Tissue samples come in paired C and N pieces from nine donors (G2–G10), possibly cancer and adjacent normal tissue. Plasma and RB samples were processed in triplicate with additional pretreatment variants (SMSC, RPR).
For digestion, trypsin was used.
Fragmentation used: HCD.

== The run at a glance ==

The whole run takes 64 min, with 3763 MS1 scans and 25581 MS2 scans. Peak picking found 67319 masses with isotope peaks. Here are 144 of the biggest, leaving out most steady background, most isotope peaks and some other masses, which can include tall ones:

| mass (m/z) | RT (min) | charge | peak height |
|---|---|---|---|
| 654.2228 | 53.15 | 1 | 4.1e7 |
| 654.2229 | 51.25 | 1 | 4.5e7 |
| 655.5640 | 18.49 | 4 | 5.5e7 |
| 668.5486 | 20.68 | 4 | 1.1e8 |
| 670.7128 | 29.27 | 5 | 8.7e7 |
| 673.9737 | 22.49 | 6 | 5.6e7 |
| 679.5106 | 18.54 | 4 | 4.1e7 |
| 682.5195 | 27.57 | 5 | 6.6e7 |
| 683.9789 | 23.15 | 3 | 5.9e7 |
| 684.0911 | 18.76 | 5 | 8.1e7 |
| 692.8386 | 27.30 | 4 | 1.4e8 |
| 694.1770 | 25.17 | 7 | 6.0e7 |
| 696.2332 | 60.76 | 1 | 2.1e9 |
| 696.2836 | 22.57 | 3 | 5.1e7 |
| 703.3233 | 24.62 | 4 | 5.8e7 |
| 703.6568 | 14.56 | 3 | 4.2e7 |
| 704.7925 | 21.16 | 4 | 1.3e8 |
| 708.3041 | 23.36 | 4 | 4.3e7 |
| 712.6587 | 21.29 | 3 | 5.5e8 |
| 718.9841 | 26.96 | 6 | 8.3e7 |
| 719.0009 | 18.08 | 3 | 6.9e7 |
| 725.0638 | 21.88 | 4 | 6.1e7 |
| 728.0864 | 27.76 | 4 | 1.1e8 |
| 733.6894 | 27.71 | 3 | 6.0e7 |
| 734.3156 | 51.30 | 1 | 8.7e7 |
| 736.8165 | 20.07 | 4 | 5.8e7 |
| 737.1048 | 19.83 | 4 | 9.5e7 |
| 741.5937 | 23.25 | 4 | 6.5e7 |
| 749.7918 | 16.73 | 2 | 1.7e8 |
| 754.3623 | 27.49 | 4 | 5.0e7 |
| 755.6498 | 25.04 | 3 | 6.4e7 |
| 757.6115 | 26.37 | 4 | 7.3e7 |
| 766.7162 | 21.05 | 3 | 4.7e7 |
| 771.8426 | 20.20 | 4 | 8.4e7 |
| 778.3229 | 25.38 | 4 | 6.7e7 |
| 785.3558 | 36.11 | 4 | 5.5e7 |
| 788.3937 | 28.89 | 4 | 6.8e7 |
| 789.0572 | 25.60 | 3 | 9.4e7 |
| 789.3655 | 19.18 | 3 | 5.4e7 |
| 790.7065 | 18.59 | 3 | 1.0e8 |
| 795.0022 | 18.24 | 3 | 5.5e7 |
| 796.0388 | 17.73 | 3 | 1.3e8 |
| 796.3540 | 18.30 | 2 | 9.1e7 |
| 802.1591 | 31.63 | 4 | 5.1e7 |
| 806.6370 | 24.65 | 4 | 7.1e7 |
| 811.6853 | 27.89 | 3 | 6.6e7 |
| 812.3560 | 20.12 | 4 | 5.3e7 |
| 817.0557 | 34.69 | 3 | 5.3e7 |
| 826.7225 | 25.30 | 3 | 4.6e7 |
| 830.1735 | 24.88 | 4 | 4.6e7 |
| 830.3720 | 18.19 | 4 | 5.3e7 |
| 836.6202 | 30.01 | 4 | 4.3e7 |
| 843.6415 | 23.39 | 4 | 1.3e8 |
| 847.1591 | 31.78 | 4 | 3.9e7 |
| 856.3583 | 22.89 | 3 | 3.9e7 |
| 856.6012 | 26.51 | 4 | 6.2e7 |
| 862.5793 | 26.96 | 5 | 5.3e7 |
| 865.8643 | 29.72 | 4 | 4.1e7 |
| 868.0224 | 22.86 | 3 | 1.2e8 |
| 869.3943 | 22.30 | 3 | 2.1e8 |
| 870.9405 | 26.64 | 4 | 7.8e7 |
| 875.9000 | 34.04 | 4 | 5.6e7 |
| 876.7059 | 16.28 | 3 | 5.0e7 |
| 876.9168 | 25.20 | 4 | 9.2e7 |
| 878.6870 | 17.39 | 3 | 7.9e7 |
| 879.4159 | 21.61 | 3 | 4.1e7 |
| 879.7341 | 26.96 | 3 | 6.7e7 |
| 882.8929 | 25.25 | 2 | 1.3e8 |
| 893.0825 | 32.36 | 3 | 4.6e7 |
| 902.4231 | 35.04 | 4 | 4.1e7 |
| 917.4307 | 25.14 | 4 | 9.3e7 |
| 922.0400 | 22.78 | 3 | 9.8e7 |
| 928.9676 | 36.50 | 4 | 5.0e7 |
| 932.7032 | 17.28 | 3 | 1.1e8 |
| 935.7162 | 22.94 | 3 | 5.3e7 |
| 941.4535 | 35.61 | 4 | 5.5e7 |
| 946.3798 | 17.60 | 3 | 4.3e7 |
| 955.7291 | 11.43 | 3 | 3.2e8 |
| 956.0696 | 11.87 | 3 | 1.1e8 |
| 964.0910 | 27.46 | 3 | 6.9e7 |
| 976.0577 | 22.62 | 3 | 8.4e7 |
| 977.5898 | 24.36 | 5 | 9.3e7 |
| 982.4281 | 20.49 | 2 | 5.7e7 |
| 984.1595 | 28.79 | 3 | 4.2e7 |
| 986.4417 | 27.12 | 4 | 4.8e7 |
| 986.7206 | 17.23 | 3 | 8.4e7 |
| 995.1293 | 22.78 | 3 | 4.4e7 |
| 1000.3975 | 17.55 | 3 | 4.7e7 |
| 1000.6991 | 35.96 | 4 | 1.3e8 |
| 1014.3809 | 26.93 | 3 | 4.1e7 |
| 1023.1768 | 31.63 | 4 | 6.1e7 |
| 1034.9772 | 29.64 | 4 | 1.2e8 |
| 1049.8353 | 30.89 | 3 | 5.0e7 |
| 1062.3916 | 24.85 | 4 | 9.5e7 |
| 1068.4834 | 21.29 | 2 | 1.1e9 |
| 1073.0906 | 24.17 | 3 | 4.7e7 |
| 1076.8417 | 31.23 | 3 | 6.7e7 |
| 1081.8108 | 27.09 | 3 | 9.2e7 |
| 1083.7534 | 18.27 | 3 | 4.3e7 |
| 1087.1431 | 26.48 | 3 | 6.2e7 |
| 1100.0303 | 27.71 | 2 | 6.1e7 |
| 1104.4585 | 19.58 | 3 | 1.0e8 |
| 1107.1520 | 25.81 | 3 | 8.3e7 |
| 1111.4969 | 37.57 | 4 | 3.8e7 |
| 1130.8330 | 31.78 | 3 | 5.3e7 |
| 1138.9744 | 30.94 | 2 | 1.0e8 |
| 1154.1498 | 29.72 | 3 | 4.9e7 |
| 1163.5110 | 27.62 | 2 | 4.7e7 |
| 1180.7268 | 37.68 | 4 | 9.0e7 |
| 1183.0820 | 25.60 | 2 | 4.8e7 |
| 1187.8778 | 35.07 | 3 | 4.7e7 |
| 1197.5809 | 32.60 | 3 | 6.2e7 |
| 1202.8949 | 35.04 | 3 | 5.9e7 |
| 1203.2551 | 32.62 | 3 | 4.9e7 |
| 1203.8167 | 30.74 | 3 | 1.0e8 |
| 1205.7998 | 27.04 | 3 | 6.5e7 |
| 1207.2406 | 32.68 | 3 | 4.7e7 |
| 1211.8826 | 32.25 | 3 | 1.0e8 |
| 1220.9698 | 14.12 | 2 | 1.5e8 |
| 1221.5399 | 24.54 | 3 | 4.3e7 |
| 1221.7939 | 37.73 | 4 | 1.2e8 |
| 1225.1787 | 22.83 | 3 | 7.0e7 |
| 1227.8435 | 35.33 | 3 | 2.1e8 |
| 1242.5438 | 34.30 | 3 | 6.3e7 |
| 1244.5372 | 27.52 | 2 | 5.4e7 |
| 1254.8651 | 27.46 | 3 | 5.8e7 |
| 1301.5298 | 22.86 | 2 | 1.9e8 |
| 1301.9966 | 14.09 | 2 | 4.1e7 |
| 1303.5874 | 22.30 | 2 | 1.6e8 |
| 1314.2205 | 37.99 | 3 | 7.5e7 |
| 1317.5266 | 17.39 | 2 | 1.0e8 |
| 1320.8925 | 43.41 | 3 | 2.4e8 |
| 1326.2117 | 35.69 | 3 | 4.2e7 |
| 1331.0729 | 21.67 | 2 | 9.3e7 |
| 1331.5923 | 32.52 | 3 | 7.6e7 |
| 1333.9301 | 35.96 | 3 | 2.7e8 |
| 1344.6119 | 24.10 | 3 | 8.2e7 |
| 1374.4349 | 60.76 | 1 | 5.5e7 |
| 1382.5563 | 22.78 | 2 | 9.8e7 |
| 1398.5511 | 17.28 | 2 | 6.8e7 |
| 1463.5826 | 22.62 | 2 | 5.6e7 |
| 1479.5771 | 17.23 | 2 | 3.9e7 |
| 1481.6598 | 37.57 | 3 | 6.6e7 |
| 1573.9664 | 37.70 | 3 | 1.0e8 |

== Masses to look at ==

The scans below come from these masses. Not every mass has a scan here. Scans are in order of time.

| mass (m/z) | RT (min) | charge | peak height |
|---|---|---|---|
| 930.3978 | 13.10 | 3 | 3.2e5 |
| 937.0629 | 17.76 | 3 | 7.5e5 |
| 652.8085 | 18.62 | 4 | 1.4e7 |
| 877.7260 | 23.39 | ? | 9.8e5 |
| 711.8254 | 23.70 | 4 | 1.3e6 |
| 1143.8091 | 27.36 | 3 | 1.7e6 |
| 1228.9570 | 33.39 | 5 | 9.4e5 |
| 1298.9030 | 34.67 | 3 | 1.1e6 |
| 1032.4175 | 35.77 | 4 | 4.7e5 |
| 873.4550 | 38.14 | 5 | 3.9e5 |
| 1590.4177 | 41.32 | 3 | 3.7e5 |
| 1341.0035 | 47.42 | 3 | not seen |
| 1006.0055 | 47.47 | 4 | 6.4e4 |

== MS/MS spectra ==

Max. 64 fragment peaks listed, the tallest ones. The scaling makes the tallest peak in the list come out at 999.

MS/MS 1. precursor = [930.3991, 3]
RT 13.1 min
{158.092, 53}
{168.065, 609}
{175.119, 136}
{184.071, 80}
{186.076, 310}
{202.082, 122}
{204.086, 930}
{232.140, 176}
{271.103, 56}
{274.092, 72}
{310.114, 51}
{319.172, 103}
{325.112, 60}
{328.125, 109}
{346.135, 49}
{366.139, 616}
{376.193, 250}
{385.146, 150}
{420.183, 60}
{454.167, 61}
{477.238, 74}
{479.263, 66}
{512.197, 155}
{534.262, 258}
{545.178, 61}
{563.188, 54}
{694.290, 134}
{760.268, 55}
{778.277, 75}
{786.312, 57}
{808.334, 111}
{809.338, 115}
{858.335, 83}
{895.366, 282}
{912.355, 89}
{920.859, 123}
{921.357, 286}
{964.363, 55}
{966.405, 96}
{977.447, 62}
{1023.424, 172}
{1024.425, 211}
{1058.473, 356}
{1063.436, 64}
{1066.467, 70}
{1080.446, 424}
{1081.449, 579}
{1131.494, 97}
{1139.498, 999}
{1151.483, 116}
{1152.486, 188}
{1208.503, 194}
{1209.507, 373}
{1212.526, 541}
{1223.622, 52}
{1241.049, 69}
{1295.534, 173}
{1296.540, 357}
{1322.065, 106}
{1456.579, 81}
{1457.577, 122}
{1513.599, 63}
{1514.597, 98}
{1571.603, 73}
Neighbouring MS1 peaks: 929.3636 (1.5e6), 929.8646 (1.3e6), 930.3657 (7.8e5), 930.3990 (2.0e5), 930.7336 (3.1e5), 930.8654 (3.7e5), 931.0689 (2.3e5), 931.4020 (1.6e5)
Top candidate: M[Oxidation]AAAAVQGGRSGGSGGC[Carbamidomethyl]SGAGGASNC[Carbamidomethyl]GTGSGR via the M+3 peak
Match probability: 0.90
Fragment ions:
- 175.119: y_1
- 232.140: y_2
- 319.172: y_3
- 376.193: y_4
- 477.238: y_5
- 534.262: y_6
- 694.290: y_7
- 808.334: y_8
- 895.366: y_9
- 966.405: y_10
- 1023.424: y_11
- 1080.446: y_12
- 1151.483: y_13
- 1208.503: y_14
- 1295.534: y_15
- 158.092: y_1-NH3
- 809.338: b_19-H2O^2
- 184.071: int SGG-H2O
- 202.082: int SGG
- 1024.425: y_11 13C
- 1081.449: y_12 13C
- 1152.486: y_13 13C
- 1209.507: y_14 13C
- 1296.540: y_15 13C

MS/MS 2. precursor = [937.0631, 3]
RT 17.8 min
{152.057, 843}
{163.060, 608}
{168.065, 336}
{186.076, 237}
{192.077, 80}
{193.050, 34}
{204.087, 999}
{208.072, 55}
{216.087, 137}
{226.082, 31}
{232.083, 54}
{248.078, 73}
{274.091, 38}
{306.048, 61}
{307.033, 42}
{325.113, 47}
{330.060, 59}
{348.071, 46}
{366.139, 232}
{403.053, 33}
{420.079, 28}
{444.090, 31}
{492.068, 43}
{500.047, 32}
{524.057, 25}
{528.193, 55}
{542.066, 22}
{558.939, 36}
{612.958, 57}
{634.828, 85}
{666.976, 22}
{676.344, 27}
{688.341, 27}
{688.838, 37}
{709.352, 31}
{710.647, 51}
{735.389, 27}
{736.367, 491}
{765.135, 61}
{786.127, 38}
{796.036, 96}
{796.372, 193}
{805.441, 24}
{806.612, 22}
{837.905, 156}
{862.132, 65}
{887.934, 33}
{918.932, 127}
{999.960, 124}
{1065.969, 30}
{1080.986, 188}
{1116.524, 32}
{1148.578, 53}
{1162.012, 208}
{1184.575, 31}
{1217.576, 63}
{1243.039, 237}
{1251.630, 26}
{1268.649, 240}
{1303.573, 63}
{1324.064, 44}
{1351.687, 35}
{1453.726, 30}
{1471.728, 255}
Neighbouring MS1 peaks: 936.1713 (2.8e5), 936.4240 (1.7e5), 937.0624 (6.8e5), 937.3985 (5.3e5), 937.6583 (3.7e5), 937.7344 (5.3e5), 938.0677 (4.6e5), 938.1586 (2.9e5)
Top candidate: not identified

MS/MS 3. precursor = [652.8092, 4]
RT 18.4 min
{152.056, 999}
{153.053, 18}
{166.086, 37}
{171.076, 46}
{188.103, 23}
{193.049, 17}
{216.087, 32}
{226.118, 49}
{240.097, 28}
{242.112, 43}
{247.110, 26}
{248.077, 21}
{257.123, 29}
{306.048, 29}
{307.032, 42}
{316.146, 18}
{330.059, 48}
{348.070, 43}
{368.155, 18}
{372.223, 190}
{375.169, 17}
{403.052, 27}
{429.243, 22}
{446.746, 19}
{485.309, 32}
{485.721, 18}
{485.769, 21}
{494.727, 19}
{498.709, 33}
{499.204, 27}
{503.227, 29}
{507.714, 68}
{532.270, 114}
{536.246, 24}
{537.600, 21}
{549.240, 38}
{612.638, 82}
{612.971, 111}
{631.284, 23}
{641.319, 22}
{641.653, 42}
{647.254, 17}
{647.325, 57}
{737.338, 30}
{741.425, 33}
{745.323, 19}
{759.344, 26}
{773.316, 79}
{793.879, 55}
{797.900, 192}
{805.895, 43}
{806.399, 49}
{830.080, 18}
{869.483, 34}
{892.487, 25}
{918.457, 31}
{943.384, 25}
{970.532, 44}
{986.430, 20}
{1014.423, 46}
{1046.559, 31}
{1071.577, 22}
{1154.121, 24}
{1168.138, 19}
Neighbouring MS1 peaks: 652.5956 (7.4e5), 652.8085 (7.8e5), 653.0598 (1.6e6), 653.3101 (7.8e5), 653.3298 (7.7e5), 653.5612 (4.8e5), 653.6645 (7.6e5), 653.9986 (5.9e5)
Top candidate: GDRGENGSP[Oxidation]GAP[Oxidation]GAP[Oxidation]GHPGPP[Oxidation]GPVGPAGK
Match probability: 0.30
Fragment ions:
- 372.223: y_4
- 429.243: y_5
- 892.487: y_10
- 446.746: y_10^2
- 1046.559: y_12
- 797.900: y_18^2
- 532.270: y_18^3
- 918.457: y_21^2
- 612.638: y_21^3
- 641.653: y_22^3
- 773.316: b_8
- 943.384: b_10
- 1014.423: b_11
- 507.714: b_11^2
- 498.709: b_11-H2O^2
- 499.204: b_11-NH3^2
- 745.323: a_8
- 986.430: a_11
- 226.118: int GPA
- 242.112: int P[Oxidation]GA
- 549.240: int P[Oxidation]GAP[Oxidation]GH
- 612.971: y_21^3 13C

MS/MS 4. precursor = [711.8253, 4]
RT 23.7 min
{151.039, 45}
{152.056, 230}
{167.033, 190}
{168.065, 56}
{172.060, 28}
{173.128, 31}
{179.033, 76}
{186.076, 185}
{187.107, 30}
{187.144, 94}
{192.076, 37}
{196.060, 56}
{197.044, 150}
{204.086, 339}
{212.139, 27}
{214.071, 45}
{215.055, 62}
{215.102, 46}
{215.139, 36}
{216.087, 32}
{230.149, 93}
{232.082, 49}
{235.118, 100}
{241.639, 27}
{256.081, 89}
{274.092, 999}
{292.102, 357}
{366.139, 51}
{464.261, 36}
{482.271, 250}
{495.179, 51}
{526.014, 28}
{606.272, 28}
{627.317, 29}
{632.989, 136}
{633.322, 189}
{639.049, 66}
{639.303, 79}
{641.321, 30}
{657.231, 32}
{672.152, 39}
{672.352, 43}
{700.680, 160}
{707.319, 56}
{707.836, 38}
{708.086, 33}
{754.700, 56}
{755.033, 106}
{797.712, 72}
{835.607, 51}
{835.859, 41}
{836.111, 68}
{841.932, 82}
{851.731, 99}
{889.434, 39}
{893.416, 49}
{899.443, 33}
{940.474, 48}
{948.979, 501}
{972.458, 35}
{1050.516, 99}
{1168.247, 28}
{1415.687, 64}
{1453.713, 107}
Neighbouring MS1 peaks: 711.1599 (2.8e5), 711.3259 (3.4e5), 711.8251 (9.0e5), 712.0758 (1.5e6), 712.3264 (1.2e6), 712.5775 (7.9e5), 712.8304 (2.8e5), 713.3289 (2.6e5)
Top candidate: not identified

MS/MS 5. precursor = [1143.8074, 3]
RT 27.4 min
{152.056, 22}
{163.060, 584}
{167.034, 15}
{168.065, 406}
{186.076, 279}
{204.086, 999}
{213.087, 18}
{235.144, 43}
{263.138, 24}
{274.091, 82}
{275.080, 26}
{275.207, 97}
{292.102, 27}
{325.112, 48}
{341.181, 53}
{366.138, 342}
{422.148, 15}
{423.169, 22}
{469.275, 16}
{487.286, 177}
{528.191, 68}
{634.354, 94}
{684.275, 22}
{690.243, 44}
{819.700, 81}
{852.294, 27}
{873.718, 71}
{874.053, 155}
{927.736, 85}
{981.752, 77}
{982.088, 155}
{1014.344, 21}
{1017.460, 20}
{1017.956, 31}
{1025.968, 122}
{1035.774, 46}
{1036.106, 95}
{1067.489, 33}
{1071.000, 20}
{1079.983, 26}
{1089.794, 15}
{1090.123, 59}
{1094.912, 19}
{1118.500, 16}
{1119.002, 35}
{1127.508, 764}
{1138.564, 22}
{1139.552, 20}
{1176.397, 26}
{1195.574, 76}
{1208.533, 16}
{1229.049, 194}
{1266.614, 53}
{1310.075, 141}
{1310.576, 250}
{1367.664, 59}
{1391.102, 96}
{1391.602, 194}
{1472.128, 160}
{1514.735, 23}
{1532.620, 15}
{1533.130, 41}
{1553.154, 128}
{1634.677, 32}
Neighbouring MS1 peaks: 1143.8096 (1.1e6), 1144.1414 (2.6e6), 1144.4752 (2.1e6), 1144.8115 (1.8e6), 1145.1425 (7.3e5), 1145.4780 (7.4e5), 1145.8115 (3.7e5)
Top candidate: VYC[Carbamidomethyl]NFTAGGSTC[Carbamidomethyl]VFPDKK with an N-glycan of about 1378 Da, composition not settled
Match probability: 0.90
Fragment ions:
- 275.207: y_2
- 487.286: y_4
- 634.354: y_5
- 1195.574: y_11
- 1266.614: y_12
- 1367.664: y_13
- 1514.735: y_14
- 263.138: b_2
- 423.169: b_3
- 684.275: b_5
- 469.275: y_4-H2O
- 235.144: a_2
- 168.065: HexNAc-2H2O oxonium
- 186.076: HexNAc-H2O oxonium
- 204.086: HexNAc oxonium
- 366.138: HexHexNAc oxonium
- 528.191: Hex2HexNAc oxonium
- 819.700: Y2^3
- 873.718: Y3^3
- 927.736: Y4^3
- 981.752: Y5^3
- 1025.968: Y0^2
- 1127.508: Y1^2
- 1229.049: Y2^2
- 1310.075: Y3^2
- 1391.102: Y4^2
- 1472.128: Y5^2
- 213.087: int PD
- 275.080: int C[Carbamidomethyl]N
- 341.181: int PDK
- 422.148: int C[Carbamidomethyl]NF
- 874.053: Y3^3 13C
- 982.088: Y5^3 13C
- 1310.576: Y3^2 13C
- 1391.602: Y4^2 13C

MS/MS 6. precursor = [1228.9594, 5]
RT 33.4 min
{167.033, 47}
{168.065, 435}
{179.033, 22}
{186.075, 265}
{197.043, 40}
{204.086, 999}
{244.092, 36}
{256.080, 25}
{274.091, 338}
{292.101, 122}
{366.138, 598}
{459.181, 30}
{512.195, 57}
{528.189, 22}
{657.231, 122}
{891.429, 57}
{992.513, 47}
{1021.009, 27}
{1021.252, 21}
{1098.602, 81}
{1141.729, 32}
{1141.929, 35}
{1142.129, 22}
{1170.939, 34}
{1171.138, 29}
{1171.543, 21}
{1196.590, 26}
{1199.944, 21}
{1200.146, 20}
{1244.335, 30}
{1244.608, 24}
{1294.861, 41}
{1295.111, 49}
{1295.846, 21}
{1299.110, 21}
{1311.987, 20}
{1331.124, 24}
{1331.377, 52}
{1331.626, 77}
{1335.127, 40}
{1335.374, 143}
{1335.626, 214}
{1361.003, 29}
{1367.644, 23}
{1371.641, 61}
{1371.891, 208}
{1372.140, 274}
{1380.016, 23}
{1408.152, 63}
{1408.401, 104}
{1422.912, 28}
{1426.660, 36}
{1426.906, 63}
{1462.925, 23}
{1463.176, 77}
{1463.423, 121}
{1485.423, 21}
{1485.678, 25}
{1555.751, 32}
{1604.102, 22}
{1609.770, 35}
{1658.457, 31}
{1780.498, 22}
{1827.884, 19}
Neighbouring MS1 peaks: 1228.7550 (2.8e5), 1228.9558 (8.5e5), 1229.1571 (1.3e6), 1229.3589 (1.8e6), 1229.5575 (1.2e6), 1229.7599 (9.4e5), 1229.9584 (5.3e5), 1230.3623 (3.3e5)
Top candidate: unknown

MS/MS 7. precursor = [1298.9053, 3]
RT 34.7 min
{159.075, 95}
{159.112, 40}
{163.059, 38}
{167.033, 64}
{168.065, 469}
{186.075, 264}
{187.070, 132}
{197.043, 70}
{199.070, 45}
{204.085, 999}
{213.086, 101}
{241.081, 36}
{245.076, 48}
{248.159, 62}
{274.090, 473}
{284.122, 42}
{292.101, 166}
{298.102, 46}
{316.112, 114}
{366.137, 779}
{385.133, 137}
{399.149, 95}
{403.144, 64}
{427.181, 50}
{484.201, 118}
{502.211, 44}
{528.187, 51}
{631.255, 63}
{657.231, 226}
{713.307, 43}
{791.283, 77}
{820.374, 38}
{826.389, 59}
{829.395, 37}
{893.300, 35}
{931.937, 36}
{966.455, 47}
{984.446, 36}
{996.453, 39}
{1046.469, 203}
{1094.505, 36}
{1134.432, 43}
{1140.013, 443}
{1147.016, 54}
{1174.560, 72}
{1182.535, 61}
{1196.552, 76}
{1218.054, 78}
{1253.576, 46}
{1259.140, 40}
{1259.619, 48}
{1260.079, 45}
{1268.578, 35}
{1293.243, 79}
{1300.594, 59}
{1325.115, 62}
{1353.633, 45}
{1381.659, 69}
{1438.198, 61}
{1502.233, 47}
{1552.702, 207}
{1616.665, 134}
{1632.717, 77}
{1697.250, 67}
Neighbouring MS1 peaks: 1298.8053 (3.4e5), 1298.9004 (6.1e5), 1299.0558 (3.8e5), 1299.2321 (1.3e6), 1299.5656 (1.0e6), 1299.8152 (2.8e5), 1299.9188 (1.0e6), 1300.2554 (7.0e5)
Top candidate: DAESVEC[Carbamidomethyl]PDADSLNIPDVDEEGYSIKPETNQNDTK
Match probability: 0.90
Fragment ions:
- 248.159: y_2
- 820.374: y_7
- 1046.469: y_9
- 1174.560: y_10
- 984.446: y_17^2
- 1140.013: y_20^2
- 1196.552: y_21^2
- 1253.576: y_22^2
- 1353.633: y_24^2
- 1552.702: y_28^2
- 1632.717: y_29^2
- 1697.250: y_30^2
- 187.070: b_2
- 316.112: b_3
- 403.144: b_4
- 502.211: b_5
- 631.255: b_6
- 791.283: b_7
- 1616.665: b_15
- 298.102: b_3-H2O
- 385.133: b_4-H2O
- 484.201: b_5-H2O
- 159.075: a_2
- 284.122: int PDA
- 399.149: int PDAD
- 427.181: int PDVD
Probable co-eluting peptide: RAAC[Carbamidomethyl]EQLHQQQQQQQEETAAATLLLQGEEEGEED (3+, m/z 1299.26): b_7 829.395, y_8 893.300, b_8 966.455, b_9 1094.505, y_10 1134.432

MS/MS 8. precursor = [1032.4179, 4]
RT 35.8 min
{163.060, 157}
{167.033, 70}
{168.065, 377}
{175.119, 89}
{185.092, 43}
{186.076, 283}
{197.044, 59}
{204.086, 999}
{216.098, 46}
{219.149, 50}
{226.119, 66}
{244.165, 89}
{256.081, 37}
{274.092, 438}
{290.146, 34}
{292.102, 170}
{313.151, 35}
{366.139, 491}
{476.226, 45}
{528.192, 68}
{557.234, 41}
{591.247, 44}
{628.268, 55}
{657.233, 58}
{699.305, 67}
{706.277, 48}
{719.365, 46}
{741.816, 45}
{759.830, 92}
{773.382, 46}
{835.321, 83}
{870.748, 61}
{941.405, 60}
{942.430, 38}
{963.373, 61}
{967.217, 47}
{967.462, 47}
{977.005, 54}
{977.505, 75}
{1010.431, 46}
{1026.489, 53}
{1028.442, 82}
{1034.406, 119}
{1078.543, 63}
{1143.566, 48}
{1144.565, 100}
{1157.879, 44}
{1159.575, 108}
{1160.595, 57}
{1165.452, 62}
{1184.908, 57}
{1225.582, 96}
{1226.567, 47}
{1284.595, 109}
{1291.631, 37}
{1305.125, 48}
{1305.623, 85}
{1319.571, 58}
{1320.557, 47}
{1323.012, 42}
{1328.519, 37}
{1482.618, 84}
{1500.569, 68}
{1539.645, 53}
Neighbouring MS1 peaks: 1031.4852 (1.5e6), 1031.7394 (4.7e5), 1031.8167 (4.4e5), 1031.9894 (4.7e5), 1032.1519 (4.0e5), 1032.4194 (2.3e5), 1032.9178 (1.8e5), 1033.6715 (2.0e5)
Top candidate: [Acetyl]-VDYHAANQSYQYGPSSAGNGAGGGGSMGDYMAQEDDWDR
Match probability: 0.99
Fragment ions:
- 175.119: y_1
- 290.146: y_2
- 476.226: y_3
- 591.247: y_4
- 706.277: y_5
- 835.321: y_6
- 963.373: y_7
- 1034.406: y_8
- 1165.452: y_9
- 1328.519: y_10
- 1500.569: y_12
- 1323.012: y_27^2
- 557.234: b_4
- 628.268: b_5
- 699.305: b_6
- 941.405: b_8
- 1028.442: b_9
- 1319.571: b_11
- 1482.618: b_12
- 741.816: b_12^2
- 1539.645: b_13
- 1010.431: b_9-H2O
- 216.098: int SAG

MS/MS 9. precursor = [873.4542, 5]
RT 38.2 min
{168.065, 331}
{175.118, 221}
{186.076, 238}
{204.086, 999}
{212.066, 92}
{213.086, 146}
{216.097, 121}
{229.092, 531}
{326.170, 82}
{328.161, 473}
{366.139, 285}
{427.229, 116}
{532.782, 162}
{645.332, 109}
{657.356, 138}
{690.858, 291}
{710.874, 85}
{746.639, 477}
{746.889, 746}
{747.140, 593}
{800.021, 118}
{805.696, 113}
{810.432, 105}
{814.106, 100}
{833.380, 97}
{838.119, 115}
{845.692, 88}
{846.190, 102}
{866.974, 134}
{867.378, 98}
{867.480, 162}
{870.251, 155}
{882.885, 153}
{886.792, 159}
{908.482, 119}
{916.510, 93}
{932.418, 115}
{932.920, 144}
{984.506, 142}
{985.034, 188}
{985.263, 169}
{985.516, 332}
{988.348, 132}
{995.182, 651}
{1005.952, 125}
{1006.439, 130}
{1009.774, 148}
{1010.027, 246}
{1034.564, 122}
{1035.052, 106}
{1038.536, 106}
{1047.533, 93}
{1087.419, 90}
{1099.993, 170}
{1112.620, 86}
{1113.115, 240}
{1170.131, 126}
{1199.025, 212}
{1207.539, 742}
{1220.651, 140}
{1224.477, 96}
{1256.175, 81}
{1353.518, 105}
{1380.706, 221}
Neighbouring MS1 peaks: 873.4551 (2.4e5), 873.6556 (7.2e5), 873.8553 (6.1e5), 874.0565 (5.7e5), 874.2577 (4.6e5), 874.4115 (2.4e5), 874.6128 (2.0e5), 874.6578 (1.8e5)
Top candidate: NNVVSVNKEPVAEPDIM[Oxidation]ATN[Deamidated]GVVHVITNVLQPPANRPQER
Match probability: 0.50
Close rivals: NNVVSVNKEPVAEP[Oxidation]DIMATN[Deamidated]GVVHVITNVLQPPANRPQER, probability 0.35
Same sequence; the site is what is uncertain.
Fragment ions (first sequence):
- 175.118: y_1
- 532.782: y_9^2
- 810.432: y_14^2
- 866.974: y_15^2
- 916.510: y_16^2
- 985.034: y_17^2
- 1034.564: y_18^2
- 1112.620: y_20^2
- 1170.131: y_21^2
- 1220.651: y_22^2
- 814.106: y_22^3
- 1256.175: y_23^2
- 886.792: y_24^3
- 995.182: y_27^3
- 229.092: b_2
- 328.161: b_3
- 427.229: b_4
- 984.506: b_9
- 1380.706: b_13
- 690.858: b_13^2
- 1047.533: y_9-NH3
- 212.066: b_2-NH3
- 326.170: int EPV
- 867.480: y_15^2 13C

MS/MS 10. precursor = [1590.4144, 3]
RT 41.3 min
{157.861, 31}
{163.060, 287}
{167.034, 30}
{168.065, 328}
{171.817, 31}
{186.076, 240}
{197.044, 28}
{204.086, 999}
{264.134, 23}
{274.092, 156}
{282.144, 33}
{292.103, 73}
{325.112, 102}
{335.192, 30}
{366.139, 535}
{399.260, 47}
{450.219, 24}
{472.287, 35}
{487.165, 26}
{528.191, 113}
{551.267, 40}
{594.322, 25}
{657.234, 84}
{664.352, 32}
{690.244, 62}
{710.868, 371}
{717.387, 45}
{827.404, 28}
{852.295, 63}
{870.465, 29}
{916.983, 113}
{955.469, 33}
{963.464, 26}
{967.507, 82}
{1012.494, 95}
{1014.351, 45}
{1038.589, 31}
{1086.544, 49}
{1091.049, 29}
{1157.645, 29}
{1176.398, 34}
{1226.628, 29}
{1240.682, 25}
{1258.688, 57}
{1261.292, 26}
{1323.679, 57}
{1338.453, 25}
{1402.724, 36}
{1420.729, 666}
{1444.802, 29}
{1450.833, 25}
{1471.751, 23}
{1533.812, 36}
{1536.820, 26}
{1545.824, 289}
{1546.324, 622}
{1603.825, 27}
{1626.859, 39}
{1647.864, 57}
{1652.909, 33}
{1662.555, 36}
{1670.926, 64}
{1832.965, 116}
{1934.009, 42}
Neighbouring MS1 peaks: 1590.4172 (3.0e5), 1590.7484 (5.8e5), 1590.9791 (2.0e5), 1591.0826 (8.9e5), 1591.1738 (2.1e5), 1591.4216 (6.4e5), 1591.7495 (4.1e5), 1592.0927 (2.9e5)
Top candidate: none found

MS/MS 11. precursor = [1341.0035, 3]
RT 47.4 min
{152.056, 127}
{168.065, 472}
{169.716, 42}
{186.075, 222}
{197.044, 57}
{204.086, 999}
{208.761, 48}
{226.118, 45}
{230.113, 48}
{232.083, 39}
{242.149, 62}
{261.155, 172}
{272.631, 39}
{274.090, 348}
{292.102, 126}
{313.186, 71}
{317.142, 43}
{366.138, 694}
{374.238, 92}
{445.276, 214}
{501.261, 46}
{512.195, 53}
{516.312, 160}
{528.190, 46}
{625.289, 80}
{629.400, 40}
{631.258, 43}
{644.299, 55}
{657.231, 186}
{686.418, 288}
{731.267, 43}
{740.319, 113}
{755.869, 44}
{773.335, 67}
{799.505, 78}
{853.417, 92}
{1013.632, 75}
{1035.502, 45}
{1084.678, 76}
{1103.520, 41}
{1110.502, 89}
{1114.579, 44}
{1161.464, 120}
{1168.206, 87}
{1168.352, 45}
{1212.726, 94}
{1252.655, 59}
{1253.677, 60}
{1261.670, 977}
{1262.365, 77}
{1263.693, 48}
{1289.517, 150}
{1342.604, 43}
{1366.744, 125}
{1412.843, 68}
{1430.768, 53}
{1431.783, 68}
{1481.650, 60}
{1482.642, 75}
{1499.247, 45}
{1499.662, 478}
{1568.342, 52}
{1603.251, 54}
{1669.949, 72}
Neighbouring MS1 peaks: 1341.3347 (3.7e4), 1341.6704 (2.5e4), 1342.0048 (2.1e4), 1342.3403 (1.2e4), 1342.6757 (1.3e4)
Top candidate: ASQTQQEDSGEQPLPPTSNQDLGEASLQATLLGLAALNK
Match probability: 0.90
Fragment ions:
- 261.155: y_2
- 374.238: y_3
- 445.276: y_4
- 516.312: y_5
- 629.400: y_6
- 686.418: y_7
- 799.505: y_8
- 1013.632: y_10
- 1084.678: y_11
- 1212.726: y_12
- 1412.843: y_14
- 1669.949: y_17
- 1261.670: y_25^2
- 1366.744: y_27^2
- 1430.768: y_28^2
- 644.299: b_6
- 773.335: b_7
- 1161.464: b_11
- 1289.517: b_12
- 1499.662: b_14
- 1252.655: y_25-H2O^2
- 1481.650: b_14-H2O
- 1482.642: b_14-NH3
- 226.118: int QP
- 230.113: int QT
- 242.149: int LQ
- 313.186: int LQA
- 317.142: int SQT
- 625.289: int PPTSNQ

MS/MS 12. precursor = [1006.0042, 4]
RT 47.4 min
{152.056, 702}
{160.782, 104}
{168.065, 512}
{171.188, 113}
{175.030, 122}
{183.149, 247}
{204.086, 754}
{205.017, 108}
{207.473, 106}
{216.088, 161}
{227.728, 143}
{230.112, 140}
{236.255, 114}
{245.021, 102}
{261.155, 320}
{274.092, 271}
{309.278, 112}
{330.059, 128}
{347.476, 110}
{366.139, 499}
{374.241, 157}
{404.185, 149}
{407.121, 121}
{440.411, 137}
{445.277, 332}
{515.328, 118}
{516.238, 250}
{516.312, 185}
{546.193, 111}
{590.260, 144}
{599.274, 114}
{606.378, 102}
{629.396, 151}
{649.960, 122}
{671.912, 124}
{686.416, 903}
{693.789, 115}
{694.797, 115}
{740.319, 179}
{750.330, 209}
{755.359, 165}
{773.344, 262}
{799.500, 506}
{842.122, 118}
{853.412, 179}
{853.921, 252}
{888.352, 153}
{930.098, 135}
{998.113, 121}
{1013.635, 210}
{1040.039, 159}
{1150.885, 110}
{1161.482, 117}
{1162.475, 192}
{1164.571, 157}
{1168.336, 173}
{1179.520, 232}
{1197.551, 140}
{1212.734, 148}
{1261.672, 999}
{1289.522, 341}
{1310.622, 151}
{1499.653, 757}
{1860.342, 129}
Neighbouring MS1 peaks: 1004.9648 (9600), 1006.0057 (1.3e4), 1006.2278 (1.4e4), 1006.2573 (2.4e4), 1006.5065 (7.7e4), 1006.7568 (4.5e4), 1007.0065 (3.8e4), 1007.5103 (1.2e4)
The same neutral mass as scan 11, at another charge and at about the same time. Shared peaks include that scan's y_4, y_5, y_6, y_7, y_8, y_10, y_12 and y_25^2.
Top candidate: ASQTQQEDSGEQPLPPTSNQDLGEASLQATLLGLAALNK
Match probability: 0.90
Fragment ions:
- 261.155: y_2
- 374.241: y_3
- 445.277: y_4
- 516.312: y_5
- 629.396: y_6
- 686.416: y_7
- 799.500: y_8
- 1013.635: y_10
- 1212.734: y_12
- 1261.672: y_25^2
- 516.238: b_5
- 773.344: b_7
- 1289.522: b_12
- 1499.653: b_14

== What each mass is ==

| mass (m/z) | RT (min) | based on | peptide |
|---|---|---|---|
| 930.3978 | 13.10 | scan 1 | M[Oxidation]AAAAVQGGRSGGSGGC[Carbamidomethyl]SGAGGASNC[Carbamidomethyl]GTGSGR via the M+3 peak |
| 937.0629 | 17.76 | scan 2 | unknown |
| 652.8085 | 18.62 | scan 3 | GDRGENGSP[Oxidation]GAP[Oxidation]GAP[Oxidation]GHPGPP[Oxidation]GPVGPAGK (only a guess) |
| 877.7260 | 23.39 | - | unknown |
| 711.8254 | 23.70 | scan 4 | unknown |
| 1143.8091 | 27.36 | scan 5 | VYC[Carbamidomethyl]NFTAGGSTC[Carbamidomethyl]VFPDKK carrying about 1378 Da of N-glycan of unsettled composition |
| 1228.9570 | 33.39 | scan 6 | unknown |
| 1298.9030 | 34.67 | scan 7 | DAESVEC[Carbamidomethyl]PDADSLNIPDVDEEGYSIKPETNQNDTK |
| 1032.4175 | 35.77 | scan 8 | [Acetyl]-VDYHAANQSYQYGPSSAGNGAGGGGSMGDYMAQEDDWDR |
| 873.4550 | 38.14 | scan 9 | NNVVSVNKEPVAEPDIM[Oxidation]ATN[Deamidated]GVVHVITNVLQPPANRPQER (site uncertain) |
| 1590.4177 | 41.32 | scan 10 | unknown |
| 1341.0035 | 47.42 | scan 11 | ASQTQQEDSGEQPLPPTSNQDLGEASLQATLLGLAALNK |
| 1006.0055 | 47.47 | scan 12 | ASQTQQEDSGEQPLPPTSNQDLGEASLQATLLGLAALNK |